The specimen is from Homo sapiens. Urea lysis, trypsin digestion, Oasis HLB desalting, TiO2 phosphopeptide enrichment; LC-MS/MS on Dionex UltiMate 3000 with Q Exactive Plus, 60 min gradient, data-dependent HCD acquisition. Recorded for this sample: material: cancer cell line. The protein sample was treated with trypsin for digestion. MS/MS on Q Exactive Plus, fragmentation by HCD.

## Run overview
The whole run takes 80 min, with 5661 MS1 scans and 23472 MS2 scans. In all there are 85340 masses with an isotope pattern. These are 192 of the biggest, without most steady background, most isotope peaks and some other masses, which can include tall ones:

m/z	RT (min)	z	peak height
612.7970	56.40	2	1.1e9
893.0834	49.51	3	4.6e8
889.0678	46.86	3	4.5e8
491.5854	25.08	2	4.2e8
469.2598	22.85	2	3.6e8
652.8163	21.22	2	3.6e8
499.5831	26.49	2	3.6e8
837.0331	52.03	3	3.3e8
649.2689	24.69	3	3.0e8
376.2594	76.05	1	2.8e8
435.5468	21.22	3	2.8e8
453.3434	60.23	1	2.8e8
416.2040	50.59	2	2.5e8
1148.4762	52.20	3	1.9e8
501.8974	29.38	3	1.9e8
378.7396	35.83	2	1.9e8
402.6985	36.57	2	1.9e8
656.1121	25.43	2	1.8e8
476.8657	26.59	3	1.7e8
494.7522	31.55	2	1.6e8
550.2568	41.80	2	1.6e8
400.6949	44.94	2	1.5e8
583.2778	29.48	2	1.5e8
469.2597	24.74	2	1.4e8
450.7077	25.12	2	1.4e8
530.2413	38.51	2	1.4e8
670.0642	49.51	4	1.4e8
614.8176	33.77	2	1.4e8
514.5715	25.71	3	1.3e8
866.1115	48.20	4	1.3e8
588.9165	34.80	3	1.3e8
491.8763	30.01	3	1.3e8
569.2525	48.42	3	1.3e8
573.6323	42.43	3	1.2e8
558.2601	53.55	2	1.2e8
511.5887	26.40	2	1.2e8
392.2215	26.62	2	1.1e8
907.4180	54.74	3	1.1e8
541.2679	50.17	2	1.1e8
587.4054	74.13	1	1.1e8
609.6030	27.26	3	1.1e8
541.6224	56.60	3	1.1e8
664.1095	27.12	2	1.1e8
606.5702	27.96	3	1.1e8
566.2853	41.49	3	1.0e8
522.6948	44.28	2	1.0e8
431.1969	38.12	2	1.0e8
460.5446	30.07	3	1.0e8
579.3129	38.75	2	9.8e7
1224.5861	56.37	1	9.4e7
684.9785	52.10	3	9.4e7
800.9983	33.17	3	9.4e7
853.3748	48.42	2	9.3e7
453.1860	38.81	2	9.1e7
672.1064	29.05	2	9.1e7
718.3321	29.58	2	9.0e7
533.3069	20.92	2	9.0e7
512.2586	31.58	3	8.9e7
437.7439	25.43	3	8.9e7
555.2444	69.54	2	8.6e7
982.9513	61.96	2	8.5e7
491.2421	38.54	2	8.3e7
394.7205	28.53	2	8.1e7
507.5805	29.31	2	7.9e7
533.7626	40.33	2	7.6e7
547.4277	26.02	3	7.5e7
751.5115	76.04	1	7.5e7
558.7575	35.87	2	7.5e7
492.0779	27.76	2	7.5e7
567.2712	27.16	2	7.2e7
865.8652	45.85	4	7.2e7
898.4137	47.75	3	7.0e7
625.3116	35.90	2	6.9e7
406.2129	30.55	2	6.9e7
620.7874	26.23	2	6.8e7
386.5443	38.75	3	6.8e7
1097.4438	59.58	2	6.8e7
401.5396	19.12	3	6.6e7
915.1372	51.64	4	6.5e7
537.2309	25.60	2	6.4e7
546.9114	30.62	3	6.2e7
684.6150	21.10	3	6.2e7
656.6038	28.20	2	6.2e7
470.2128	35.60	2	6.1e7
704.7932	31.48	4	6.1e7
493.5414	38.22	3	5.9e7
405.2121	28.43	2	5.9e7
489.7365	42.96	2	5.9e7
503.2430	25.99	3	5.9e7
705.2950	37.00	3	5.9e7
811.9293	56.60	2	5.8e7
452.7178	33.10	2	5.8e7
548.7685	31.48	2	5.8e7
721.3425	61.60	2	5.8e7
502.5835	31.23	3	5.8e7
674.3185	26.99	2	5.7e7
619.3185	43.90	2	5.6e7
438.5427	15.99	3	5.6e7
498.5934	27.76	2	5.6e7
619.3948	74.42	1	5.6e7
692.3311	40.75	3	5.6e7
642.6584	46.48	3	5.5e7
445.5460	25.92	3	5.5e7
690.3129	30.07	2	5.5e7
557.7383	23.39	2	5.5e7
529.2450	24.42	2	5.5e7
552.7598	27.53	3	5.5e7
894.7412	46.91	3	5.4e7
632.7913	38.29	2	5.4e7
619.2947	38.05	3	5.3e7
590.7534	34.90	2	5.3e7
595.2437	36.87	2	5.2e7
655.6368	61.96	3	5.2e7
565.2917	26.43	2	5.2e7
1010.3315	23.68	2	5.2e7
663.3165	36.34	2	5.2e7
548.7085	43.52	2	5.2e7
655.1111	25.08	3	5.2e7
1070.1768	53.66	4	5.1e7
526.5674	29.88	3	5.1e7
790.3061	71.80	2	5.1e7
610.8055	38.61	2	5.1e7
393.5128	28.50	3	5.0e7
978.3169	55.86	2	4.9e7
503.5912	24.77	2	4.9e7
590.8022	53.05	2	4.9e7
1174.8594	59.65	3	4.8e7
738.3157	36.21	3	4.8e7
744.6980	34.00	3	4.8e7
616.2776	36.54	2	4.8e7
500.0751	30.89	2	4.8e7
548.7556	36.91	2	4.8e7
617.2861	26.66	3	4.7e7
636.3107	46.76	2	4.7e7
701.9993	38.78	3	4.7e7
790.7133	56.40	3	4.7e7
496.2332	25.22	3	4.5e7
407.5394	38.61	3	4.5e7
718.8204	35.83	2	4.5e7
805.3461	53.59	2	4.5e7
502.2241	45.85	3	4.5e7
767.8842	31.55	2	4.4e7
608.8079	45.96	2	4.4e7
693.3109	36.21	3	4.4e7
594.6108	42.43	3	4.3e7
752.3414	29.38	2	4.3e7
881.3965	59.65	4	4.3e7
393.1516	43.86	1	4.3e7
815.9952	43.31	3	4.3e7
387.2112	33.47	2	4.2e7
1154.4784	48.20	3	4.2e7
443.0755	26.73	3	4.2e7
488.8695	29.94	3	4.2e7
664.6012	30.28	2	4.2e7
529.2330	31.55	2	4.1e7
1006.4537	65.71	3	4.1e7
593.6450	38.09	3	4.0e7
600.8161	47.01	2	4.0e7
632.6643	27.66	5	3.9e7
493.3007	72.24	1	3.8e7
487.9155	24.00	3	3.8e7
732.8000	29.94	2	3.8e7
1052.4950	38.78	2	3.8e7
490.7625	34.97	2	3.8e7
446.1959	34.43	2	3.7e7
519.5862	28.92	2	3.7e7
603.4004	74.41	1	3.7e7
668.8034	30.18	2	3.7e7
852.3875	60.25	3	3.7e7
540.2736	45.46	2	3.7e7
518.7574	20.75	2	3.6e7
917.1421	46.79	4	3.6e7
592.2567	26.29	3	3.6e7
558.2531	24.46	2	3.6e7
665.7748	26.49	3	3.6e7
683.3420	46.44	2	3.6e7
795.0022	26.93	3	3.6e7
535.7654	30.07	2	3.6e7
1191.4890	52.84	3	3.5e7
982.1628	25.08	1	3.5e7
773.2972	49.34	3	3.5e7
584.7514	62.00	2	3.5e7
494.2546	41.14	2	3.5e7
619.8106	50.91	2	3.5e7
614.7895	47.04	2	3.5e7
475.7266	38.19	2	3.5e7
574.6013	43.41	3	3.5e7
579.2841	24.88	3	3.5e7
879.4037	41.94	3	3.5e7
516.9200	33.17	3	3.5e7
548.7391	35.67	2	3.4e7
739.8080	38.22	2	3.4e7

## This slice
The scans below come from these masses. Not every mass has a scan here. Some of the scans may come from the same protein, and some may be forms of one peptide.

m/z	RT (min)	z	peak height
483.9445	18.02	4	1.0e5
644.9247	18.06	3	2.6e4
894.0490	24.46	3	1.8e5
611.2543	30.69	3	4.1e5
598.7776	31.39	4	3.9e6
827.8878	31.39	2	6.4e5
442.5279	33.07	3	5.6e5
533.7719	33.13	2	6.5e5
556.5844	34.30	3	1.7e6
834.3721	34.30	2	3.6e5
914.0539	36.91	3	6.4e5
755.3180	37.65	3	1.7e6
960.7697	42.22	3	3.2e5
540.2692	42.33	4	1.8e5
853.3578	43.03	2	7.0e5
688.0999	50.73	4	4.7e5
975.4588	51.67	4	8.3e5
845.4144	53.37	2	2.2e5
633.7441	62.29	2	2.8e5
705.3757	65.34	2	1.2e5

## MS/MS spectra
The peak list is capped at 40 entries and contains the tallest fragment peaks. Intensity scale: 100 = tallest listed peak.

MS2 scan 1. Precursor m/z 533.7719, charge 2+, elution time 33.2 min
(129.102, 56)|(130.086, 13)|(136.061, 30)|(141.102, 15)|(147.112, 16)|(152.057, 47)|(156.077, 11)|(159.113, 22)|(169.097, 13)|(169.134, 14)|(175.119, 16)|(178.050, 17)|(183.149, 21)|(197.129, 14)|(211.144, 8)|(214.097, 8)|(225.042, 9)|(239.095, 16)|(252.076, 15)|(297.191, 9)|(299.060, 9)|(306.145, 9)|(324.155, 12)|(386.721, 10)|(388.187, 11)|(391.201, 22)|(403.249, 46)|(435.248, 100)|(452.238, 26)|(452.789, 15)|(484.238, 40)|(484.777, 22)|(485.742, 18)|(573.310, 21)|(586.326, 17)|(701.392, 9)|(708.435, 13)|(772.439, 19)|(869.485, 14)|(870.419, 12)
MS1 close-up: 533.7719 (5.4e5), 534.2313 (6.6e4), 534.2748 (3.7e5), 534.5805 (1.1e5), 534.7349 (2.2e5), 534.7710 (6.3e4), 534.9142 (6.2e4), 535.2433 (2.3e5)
Peak identities: y1-H2O (129.102); y1-NH3 (130.086); int PA-CO (141.102); y1 (147.112); int PA (169.097); a2 (169.134); b2 (197.129); int PAK (297.191); y7-H3PO4++ (386.721); y3 (391.201); y8-H3PO4++ (435.248); y8-CH4SO++ (452.238); y8++ (484.238); y5-H3PO4 (573.310); y7-H3PO4 (772.439); y8-H3PO4 (869.485); y7 (870.419)
Possible sequences:
  VPAKLS(ph)PM(ox)K (99%)
Source protein: Nuclear pore complex protein Nup214 (NUP214, P35658)

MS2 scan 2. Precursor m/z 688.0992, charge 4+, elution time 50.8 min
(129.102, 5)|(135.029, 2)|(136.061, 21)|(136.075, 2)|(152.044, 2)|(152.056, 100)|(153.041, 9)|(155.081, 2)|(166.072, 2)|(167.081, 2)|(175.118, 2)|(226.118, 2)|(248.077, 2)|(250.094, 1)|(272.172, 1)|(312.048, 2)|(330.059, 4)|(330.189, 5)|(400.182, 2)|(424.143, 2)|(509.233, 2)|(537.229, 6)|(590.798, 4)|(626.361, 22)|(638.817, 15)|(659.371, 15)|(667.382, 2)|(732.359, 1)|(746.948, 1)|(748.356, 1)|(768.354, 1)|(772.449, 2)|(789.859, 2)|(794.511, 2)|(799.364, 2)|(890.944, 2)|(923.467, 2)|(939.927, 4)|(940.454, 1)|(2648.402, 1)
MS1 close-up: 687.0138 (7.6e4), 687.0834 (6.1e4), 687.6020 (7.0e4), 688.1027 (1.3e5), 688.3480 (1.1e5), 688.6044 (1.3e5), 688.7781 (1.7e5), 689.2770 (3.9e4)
Peak identities: y1-H2O (129.102); b2-H2O (226.118); y6++ (330.189); y6 (659.371); y7 (772.449); b14-H2O++ (789.859); b17-H3PO4++ (890.944); b17++ (939.927); b9-NH3 (940.454)
Possible sequences:
  KDLSLGLDDSRTNT(ph)PQGVLPSSQLK (45%)
  KDLSLGLDDS(ph)RTNTPQGVLPSSQLK (5%)
  KDLSLGLDDSRT(ph)NTPQGVLPSSQLK (5%)
  something unlisted (45%)
These differ only in where the modification sits.
Source protein: Cyclin-dependent kinase 13 (CDK13, Q14004), if the peptide is right

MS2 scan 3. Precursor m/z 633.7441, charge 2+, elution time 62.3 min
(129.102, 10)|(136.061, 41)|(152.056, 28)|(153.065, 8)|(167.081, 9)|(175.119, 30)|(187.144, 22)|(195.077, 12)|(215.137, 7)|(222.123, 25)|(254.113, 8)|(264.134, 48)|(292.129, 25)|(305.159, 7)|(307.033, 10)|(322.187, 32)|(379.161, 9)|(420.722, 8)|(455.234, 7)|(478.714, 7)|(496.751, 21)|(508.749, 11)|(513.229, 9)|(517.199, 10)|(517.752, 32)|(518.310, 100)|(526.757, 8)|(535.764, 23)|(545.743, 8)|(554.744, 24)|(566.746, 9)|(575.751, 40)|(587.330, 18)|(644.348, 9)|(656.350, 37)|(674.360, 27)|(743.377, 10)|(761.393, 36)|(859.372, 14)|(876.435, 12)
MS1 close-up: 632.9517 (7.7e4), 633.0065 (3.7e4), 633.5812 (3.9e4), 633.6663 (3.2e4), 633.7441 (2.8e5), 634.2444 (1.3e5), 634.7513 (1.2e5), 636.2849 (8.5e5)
Peak identities: y1 (175.119); y2-NH3 (305.159); y2 (322.187); y8++ (478.714); y9-H3PO4++ (513.229); y4 (518.310); y5-H3PO4 (587.330); y6-H3PO4 (674.360); y7-H3PO4 (761.393); y7 (859.372)
Possible sequences:
  (ac)-TS(ph)PSSS(ph)PVFR (95%)
Source protein: Transient receptor potential cation channel subfamily V member 2 (TRPV2, Q9Y5S1)

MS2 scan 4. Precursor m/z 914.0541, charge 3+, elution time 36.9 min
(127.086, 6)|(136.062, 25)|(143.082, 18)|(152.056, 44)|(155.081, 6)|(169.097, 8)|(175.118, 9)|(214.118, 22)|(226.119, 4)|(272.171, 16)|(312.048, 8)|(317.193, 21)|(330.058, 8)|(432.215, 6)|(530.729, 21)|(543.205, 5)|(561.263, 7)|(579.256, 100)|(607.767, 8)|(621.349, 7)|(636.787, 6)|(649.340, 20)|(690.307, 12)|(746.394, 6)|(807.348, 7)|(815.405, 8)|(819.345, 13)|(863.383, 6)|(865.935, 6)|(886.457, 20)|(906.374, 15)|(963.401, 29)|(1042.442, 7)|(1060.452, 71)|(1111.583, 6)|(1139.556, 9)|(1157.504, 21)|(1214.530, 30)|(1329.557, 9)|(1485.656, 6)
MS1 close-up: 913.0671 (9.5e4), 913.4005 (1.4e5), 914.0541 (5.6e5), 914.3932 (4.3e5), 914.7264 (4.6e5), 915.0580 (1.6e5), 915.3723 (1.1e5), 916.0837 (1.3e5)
Peak identities: int PG-CO (127.086); b2 (143.082); int PG (155.081); int PA (169.097); y1 (175.118); b3 (214.118); y3 (317.193); y4 (432.215); y10++ (530.729); int PGGSED (543.205); y5 (561.263); y11++ (579.256); y12++ (607.767); a8 (621.349); b8 (649.340); y6 (690.307); b9 (746.394); y7 (819.345); b11-H3PO4 (886.457); y8 (906.374); y9 (963.401); y10-H2O (1042.442); y10 (1060.452); y11 (1157.504); y12 (1214.530); y13 (1329.557); b18-H3PO4 (1485.656)
Possible sequences:
  AAAAGLGHPAS(ph)PGGSEDGPPGSEEEDAAR (90%)
  AAAAGLGHPASPGGS(ph)EDGPPGSEEEDAAR (10%)
These differ only in where the modification sits.
Source protein: AT-rich interactive domain-containing protein 3A (ARID3A, Q99856)

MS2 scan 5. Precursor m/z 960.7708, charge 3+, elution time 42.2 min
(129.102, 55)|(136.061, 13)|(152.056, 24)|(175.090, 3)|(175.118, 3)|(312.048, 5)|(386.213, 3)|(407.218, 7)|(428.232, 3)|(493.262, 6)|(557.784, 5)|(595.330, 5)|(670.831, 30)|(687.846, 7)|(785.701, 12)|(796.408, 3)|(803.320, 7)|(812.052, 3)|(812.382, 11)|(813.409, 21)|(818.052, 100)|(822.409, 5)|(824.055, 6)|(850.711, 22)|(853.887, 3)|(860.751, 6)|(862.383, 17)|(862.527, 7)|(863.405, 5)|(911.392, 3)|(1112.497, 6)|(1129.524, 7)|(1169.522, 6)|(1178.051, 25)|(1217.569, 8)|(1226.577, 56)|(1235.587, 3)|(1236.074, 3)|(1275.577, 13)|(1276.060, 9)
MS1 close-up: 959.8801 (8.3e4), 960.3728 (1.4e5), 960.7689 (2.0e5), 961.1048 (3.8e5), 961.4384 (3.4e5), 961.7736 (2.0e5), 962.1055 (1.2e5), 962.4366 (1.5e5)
Peak identities: a2 (175.090); y1 (175.118); y3 (386.213); y7++ (407.218); b4 (428.232); y9++ (493.262); y10++ (557.784); y12++ (670.831); y7-NH3 (796.408); y24+++ (850.711); y20-H2O++ (1112.497); y22-H3PO4++ (1129.524); y22-H2O++ (1169.522); y23-H3PO4++ (1178.051); y11-NH3 (1226.577); y24++ (1275.577)
Possible sequences:
  AMKPPGGESSNLFGS(ph)PEEATPSSRPNR (65%)
  AMKPPGGESS(ph)NLFGSPEEATPSSRPNR (10%)
  AMKPPGGES(ph)SNLFGSPEEATPSSRPNR (10%)
These differ only in where the modification sits.
Source protein: Jupiter microtubule associated homolog 2 (JPT2, Q9H910)

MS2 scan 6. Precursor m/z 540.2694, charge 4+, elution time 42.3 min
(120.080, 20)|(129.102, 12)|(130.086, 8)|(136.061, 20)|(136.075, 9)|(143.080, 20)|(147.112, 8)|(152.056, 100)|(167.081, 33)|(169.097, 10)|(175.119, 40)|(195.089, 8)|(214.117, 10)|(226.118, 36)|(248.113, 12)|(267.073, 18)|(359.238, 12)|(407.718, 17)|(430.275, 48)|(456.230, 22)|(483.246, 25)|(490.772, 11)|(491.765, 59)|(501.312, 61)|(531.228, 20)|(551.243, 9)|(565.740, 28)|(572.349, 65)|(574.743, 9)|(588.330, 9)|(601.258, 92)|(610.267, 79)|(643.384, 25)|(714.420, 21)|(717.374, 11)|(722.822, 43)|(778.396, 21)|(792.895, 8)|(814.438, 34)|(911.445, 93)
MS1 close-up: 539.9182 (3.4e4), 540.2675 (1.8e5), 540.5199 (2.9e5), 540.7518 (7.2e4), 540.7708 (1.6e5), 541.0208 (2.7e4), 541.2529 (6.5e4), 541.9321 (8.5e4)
Peak identities: int AA (143.080); int AP (169.097); y1 (175.119); b2 (195.089); int AAA (214.117); int PQ (226.118); b3-H2O (248.113); y3 (359.238); y4 (430.275); y5 (501.312); b10++ (531.228); b11-H2O++ (565.740); y6 (572.349); b11++ (574.743); b12-H2O++ (601.258); b12++ (610.267); y7 (643.384); y8 (714.420); b14++ (722.822)
Possible sequences:
  HGAPS(ph)PSHPISAPQAAAAAALR (80%)
  HGAPSPS(ph)HPISAPQAAAAAALR (20%)
These differ only in where the modification sits.
Source protein: Nuclear pore complex protein Nup214 (NUP214, P35658)

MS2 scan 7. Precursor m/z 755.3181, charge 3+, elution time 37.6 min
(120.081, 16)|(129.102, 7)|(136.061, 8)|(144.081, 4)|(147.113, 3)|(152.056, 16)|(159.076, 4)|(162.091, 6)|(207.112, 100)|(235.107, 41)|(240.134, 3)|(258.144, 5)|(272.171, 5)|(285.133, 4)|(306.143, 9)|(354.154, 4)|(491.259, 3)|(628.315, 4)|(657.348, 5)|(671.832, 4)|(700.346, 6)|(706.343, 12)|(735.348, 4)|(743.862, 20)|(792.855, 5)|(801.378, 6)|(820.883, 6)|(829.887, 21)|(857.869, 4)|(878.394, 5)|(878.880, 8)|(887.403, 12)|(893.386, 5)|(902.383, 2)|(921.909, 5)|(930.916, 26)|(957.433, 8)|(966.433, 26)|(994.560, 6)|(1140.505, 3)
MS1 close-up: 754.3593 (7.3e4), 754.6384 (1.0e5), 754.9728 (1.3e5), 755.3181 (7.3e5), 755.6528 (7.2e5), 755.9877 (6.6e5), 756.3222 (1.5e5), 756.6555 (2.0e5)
Peak identities: immonium F (120.081); y1-H2O (129.102); y1 (147.113); int AS (159.076); a2 (207.112); b2 (235.107); y2-NH3 (258.144); b3 (306.143); y4-H3PO4 (491.259); y5-H3PO4 (628.315); y11-H3PO4++ (671.832); y12-H3PO4++ (700.346); y13-H3PO4++ (743.862); y13++ (792.855); y14-H3PO4++ (801.378); y15-H3PO4++ (829.887); y15++ (878.880); y16-H3PO4++ (887.403); y17-H3PO4++ (930.916); y18-H3PO4++ (966.433); y8-H3PO4 (994.560)
Possible sequences:
  SFASDGDSGTC(cam)SPLRHS(ph)FQK (85%)
  SFASDGDSGTC(cam)S(ph)PLRHSFQK (10%)
These differ only in where the modification sits.
Source protein: Alpha-adducin (ADD1, P35611)

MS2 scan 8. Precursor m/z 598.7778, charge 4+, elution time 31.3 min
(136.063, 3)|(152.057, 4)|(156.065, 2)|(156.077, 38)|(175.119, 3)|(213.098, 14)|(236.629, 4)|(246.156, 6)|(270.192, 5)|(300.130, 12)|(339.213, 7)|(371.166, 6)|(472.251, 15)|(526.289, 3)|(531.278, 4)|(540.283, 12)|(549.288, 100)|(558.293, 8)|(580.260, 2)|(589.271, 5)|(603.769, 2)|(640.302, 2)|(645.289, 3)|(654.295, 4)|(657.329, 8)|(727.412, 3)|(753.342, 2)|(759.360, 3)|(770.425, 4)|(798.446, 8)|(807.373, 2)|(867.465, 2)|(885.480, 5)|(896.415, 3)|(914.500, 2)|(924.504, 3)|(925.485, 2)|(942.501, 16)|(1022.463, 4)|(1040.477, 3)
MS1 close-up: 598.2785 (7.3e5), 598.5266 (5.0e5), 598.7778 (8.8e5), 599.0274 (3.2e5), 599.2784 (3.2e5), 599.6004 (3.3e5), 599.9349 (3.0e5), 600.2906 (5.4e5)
Peak identities: y1 (175.119); y4++ (236.629); y2 (246.156); y4 (472.251); y6-NH3 (640.302); y6 (657.329)
Possible sequences:
  SSPVNNHHSPGQT(ph)PTLGQPEAR isolated at M+1 (40%)
  SSPVNNHHS(ph)PGQTPTLGQPEAR isolated at M+1 (25%)
  SS(ph)PVNNHHSPGQTPTLGQPEAR isolated at M+1 (15%)
  S(ph)SPVNNHHSPGQTPTLGQPEAR isolated at M+1 (5%)
  something unlisted (15%)
These differ only in where the modification sits.
Source protein: Centrosomal protein of 170 kDa (CEP170, Q5SW79) (or a close relative)

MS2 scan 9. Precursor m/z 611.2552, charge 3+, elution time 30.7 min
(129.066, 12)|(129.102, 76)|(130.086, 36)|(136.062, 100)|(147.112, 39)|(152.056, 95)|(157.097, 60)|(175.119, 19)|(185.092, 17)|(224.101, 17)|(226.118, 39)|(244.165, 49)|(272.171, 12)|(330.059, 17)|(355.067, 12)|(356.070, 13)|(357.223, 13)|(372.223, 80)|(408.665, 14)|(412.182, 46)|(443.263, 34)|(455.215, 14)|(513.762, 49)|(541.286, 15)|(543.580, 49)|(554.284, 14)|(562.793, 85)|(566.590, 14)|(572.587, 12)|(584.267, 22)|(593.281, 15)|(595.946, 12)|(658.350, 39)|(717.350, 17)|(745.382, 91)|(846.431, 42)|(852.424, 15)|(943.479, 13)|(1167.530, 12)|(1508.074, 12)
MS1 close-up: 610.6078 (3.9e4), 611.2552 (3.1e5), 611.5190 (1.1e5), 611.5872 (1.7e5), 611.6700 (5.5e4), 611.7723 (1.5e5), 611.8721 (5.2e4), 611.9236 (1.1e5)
Peak identities: y1-H2O (129.102); y1-NH3 (130.086); y1 (147.112); a2 (157.097); b2 (185.092); b3-H2O (224.101); int PQ (226.118); y3 (372.223); b5-H3PO4 (412.182); y4 (443.263); y10-H3PO4++ (513.762); y6 (658.350); y7 (745.382); y8 (846.431); y9 (943.479)
Possible sequences:
  SPGST(ph)PTT(ph)PTSSQAPQK (45%)
  SPGS(ph)TPTT(ph)PTSSQAPQK (25%)
  S(ph)PGSTPTT(ph)PTSSQAPQK (20%)
These differ only in where the modification sits.
Source protein: Nuclear pore complex protein Nup214 (NUP214, P35658)

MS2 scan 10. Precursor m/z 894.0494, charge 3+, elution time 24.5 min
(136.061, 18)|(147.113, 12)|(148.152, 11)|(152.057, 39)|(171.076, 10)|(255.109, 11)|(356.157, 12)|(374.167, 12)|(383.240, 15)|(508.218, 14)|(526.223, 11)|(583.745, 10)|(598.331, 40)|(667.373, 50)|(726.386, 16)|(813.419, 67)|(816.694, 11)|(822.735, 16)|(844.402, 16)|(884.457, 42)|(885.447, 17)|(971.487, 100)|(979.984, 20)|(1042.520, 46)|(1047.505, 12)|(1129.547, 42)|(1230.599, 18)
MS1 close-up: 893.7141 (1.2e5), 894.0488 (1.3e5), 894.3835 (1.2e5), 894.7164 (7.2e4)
Peak identities: y1 (147.113); b3-H2O (255.109); b4-H2O (356.157); b4 (374.167); y3 (383.240); y5 (598.331); y6 (726.386); y7 (813.419); y8 (884.457); y9 (971.487); y10 (1042.520); y11 (1129.547); y12 (1230.599)
Possible sequences:
  ASNTST(ph)PT(ph)KGNTETSASASQTNHVK isolated at M+1 (25%)
  ASNTS(ph)T(ph)PTKGNTETSASASQTNHVK isolated at M+1 (20%)
  ASNTST(ph)PTKGNT(ph)ETSASASQTNHVK isolated at M+1 (15%)
  ASNTS(ph)TPT(ph)KGNTETSASASQTNHVK isolated at M+1 (5%)
  something unlisted (35%)
These differ only in where the modification sits.
Source protein: Cyclin-dependent kinase 13 (CDK13, Q14004), if the peptide is right

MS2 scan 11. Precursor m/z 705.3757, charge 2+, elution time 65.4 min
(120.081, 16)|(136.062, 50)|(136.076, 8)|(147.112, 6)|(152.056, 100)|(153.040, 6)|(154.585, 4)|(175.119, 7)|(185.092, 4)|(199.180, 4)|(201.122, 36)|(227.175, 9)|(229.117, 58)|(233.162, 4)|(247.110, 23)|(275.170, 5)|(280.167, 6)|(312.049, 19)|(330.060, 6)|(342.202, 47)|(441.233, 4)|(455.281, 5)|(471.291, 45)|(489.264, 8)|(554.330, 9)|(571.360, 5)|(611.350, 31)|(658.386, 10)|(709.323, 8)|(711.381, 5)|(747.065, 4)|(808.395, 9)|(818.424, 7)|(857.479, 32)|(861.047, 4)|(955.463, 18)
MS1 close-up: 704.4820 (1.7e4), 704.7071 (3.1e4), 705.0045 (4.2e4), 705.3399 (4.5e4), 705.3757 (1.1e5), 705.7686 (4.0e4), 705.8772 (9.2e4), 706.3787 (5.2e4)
Peak identities: immonium F (120.081); y1 (147.112); int II-CO (199.180); a2 (201.122); int II (227.175); b2 (229.117); y2 (275.170); b3 (342.202); b4 (455.281); y4 (471.291); y5-H3PO4 (554.330); y6-H3PO4 (611.350); y6 (709.323); y7 (808.395); y8-H3PO4 (857.479); y8 (955.463)
Possible sequences:
  DIIIFVGT(ph)PVQK (99%)
Source protein: Proliferation marker protein Ki-67 (MKI67, P46013)

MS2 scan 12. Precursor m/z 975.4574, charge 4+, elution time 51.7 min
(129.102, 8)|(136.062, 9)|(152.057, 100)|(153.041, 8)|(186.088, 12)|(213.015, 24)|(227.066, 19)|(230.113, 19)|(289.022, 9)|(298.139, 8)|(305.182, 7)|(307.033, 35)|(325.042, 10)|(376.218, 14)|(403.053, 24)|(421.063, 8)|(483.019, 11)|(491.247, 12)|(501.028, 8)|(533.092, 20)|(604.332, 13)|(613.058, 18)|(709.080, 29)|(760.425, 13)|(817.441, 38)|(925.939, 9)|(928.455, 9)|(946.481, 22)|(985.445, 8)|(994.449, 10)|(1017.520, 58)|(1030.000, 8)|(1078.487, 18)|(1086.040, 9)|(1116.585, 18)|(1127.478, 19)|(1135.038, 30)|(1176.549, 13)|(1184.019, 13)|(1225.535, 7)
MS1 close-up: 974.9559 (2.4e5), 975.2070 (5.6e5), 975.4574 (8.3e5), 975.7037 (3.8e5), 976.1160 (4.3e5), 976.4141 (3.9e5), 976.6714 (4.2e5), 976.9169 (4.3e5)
Peak identities: y1-H2O (129.102); int QG (186.088); int TQ (230.113); b3-H3PO4 (298.139); y3 (305.182); y4 (376.218); y5 (491.247); y6 (604.332); y8 (760.425); y9 (817.441); y10 (946.481); b20-H3PO4++ (994.449); y11 (1017.520); b22-H3PO4++ (1078.487); y12 (1116.585); b22++ (1127.478); b23-H3PO4++ (1135.038); b23++ (1184.019); b24-H2O++ (1225.535)
Possible sequences:
  S(ph)LDGAAAVDSADRS(ph)PRPTSAPAITQGQVAEGGVLDASAK isolated at M+2 (40%)
  SLDGAAAVDS(ph)ADRS(ph)PRPTSAPAITQGQVAEGGVLDASAK isolated at M+2 (10%)
  S(ph)LDGAAAVDS(ph)ADRSPRPTSAPAITQGQVAEGGVLDASAK isolated at M+2 (10%)
  S(ph)LDGAAAVDSADRSPRPTS(ph)APAITQGQVAEGGVLDASAK isolated at M+2 (10%)
  something unlisted (30%)
These differ only in where the modification sits.
Source protein: Protein 4.1 (EPB41, P11171), if the peptide is right

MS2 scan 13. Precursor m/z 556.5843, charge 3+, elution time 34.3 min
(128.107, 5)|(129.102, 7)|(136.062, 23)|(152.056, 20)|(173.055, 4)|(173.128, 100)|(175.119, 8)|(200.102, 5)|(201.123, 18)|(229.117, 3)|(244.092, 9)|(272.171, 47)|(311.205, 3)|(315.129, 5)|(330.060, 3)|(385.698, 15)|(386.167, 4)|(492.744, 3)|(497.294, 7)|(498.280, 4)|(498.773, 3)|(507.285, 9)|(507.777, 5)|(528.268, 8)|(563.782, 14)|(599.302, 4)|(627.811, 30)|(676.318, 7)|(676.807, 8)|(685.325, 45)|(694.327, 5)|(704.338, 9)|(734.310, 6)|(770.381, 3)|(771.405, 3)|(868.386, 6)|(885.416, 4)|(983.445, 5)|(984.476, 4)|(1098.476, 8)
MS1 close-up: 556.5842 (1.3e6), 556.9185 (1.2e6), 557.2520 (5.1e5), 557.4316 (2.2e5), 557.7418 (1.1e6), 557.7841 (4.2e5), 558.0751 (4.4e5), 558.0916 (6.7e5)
Peak identities: int DG (173.055); a2 (173.128); y1 (175.119); int GAA (200.102); b2 (201.123); int LD (229.117); int DGA (244.092); y2 (272.171); int DGAA (315.129); y7-H3PO4++ (385.698); y9-H3PO4++ (492.744); y4-H3PO4 (497.294); y10-H3PO4++ (528.268); y11-H3PO4++ (563.782); y12-H3PO4++ (599.302); y13-H3PO4++ (627.811); y13++ (676.807); y14-H3PO4++ (685.325); y14++ (734.310); y8-H3PO4 (885.416); y9-H3PO4 (984.476)
Possible sequences:
  SLDGAAAVDSADRS(ph)PR (95%)
Source protein: Protein 4.1 (EPB41, P11171)

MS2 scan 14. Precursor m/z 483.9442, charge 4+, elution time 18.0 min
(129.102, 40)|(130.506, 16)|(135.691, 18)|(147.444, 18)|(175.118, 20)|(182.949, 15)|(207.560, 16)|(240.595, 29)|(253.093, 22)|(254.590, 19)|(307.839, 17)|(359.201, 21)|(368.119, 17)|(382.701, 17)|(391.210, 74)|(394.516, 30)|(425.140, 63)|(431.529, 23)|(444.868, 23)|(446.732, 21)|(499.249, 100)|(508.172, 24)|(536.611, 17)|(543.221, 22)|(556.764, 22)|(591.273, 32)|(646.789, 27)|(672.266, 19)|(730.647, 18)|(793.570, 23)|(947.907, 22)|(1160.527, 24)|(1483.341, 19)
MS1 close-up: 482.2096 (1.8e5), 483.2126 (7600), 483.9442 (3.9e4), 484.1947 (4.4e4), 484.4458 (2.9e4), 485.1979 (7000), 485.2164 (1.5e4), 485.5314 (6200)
Peak identities: y1 (175.118); b2 (253.093); b5-H2O++ (254.590); b3 (368.119); y7-NH3++ (382.701); y7++ (391.210); b4 (425.140); y8-H2O++ (446.732); y9++ (499.249); y10++ (556.764); y11-H3PO4++ (591.273)
Possible sequences:
  HDDGTQS(ph)DSENAGAHRR (90%)
  HDDGT(ph)QSDSENAGAHRR (5%)
These differ only in where the modification sits.
Source protein: Centrosomal protein of 170 kDa (CEP170, Q5SW79)

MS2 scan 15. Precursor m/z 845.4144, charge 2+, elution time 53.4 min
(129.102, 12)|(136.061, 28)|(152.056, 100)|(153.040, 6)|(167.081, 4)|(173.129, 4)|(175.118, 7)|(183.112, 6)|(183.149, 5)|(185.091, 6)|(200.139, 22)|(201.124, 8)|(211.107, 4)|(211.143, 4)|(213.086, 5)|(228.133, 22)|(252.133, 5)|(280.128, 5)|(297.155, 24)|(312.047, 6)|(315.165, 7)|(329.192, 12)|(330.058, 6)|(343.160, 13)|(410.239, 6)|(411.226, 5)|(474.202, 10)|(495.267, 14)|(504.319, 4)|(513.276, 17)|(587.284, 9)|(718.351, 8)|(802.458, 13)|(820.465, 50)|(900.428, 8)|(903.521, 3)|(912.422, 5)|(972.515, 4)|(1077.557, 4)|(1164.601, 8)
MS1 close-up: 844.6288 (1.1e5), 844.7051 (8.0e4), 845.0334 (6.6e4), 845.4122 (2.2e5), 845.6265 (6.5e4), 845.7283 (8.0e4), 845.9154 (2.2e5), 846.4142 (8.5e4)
Peak identities: int PS-H2O (167.081); int LS-CO (173.129); y1 (175.118); int LS-H2O (183.112); int PL-CO (183.149); int PS (185.091); a2 (200.139); int LS (201.124); b2-NH3 (211.107); int PL (211.143); b2 (228.133); b3-H2O (297.155); b3 (315.165); y3 (329.192); b4-H2O (410.239); b4-NH3 (411.226); y5-H2O (495.267); y5 (513.276); y8-H2O (802.458); y8 (820.465); y11-H3PO4 (1077.557); y12-H3PO4 (1164.601)
Possible sequences:
  NLSLSSST(ph)PPLPSPGR (35%)
  NLSLSSS(ph)TPPLPSPGR (25%)
  NLSLSS(ph)STPPLPSPGR (25%)
  NLSLSSSTPPLPS(ph)PGR (5%)
These differ only in where the modification sits.
Source protein: WAS/WASL-interacting protein family member 1 (WIPF1, O43516)

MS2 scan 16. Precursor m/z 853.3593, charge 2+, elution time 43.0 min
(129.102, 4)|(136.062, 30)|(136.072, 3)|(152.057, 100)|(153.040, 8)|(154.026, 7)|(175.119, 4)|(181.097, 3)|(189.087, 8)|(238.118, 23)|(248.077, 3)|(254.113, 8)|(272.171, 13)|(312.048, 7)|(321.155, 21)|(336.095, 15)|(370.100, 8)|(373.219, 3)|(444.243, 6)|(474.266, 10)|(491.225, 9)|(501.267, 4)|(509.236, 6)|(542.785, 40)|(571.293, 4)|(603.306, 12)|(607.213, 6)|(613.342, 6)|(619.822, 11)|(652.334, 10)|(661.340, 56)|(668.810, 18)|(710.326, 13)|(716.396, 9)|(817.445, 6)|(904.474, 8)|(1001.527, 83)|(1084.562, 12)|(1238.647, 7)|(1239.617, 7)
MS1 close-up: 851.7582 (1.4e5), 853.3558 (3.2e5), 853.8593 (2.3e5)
Peak identities: y1 (175.119); b2 (189.087); y2 (272.171); int T(ph)PG (336.095); b3 (370.100); y3 (373.219); y4 (474.266); y9++ (501.267); y10-H3PO4++ (542.785); y11-H3PO4++ (571.293); y5 (603.306); b6-H3PO4 (607.213); y12-H3PO4++ (619.822); y12++ (668.810); y13-H3PO4++ (710.326); y6 (716.396); y7 (817.445); y8 (904.474); y9 (1001.527); y10-H3PO4 (1084.562); y12-H3PO4 (1238.647)
Possible sequences:
  STT(ph)PGT(ph)PSTIETTPR (99%)
Source protein: Protein CBFA2T1 (RUNX1T1, Q06455)

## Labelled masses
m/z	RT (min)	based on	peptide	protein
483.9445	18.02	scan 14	HDDGTQS(ph)DSENAGAHRR (site uncertain)	CEP170
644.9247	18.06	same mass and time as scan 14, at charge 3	HDDGTQS(ph)DSENAGAHRR (site uncertain)	CEP170
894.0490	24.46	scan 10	ASNTST(ph)PT(ph)KGNTETSASASQTNHVK isolated at M+1 (only a guess)	CDK13, if the peptide is right
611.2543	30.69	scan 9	SPGST(ph)PTT(ph)PTSSQAPQK (site uncertain)	NUP214
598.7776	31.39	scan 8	SSPVNNHHSPGQT(ph)PTLGQPEAR isolated at M+1 (site uncertain)	CEP170 (or a close relative)
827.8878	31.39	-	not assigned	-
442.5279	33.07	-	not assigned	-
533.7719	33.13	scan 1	VPAKLS(ph)PM(ox)K	NUP214
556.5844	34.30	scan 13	SLDGAAAVDSADRS(ph)PR	EPB41
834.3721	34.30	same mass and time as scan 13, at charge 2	SLDGAAAVDSADRS(ph)PR	EPB41
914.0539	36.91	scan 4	AAAAGLGHPAS(ph)PGGSEDGPPGSEEEDAAR (site uncertain)	ARID3A
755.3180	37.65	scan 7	SFASDGDSGTC(cam)SPLRHS(ph)FQK (site uncertain)	ADD1
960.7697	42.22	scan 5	AMKPPGGESSNLFGS(ph)PEEATPSSRPNR (site uncertain)	JPT2
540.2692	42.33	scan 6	HGAPS(ph)PSHPISAPQAAAAAALR (site uncertain)	NUP214
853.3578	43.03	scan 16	STT(ph)PGT(ph)PSTIETTPR	RUNX1T1
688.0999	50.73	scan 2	KDLSLGLDDSRTNT(ph)PQGVLPSSQLK (only a guess)	CDK13, if the peptide is right
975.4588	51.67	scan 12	S(ph)LDGAAAVDSADRS(ph)PRPTSAPAITQGQVAEGGVLDASAK isolated at M+2 (only a guess)	EPB41, if the peptide is right
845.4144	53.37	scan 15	NLSLSSST(ph)PPLPSPGR (site uncertain)	WIPF1
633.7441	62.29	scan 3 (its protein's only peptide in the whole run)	(ac)-TS(ph)PSSS(ph)PVFR	TRPV2 (rests on one peptide)
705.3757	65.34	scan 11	DIIIFVGT(ph)PVQK	MKI67

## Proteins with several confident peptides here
- Scans 1, 6 and 9: 3 peptides of Nuclear pore complex protein Nup214 (NUP214, P35658). These scans cover residues 430-446, 935-943 and 1077-1098 of its 2090 residues.
- Scans 8 and 14: 2 peptides of Centrosomal protein of 170 kDa (CEP170, Q5SW79). These scans cover residues 373-389 and 1521-1542 of its 1584 residues. 1 of the peptides could also come from a close relative.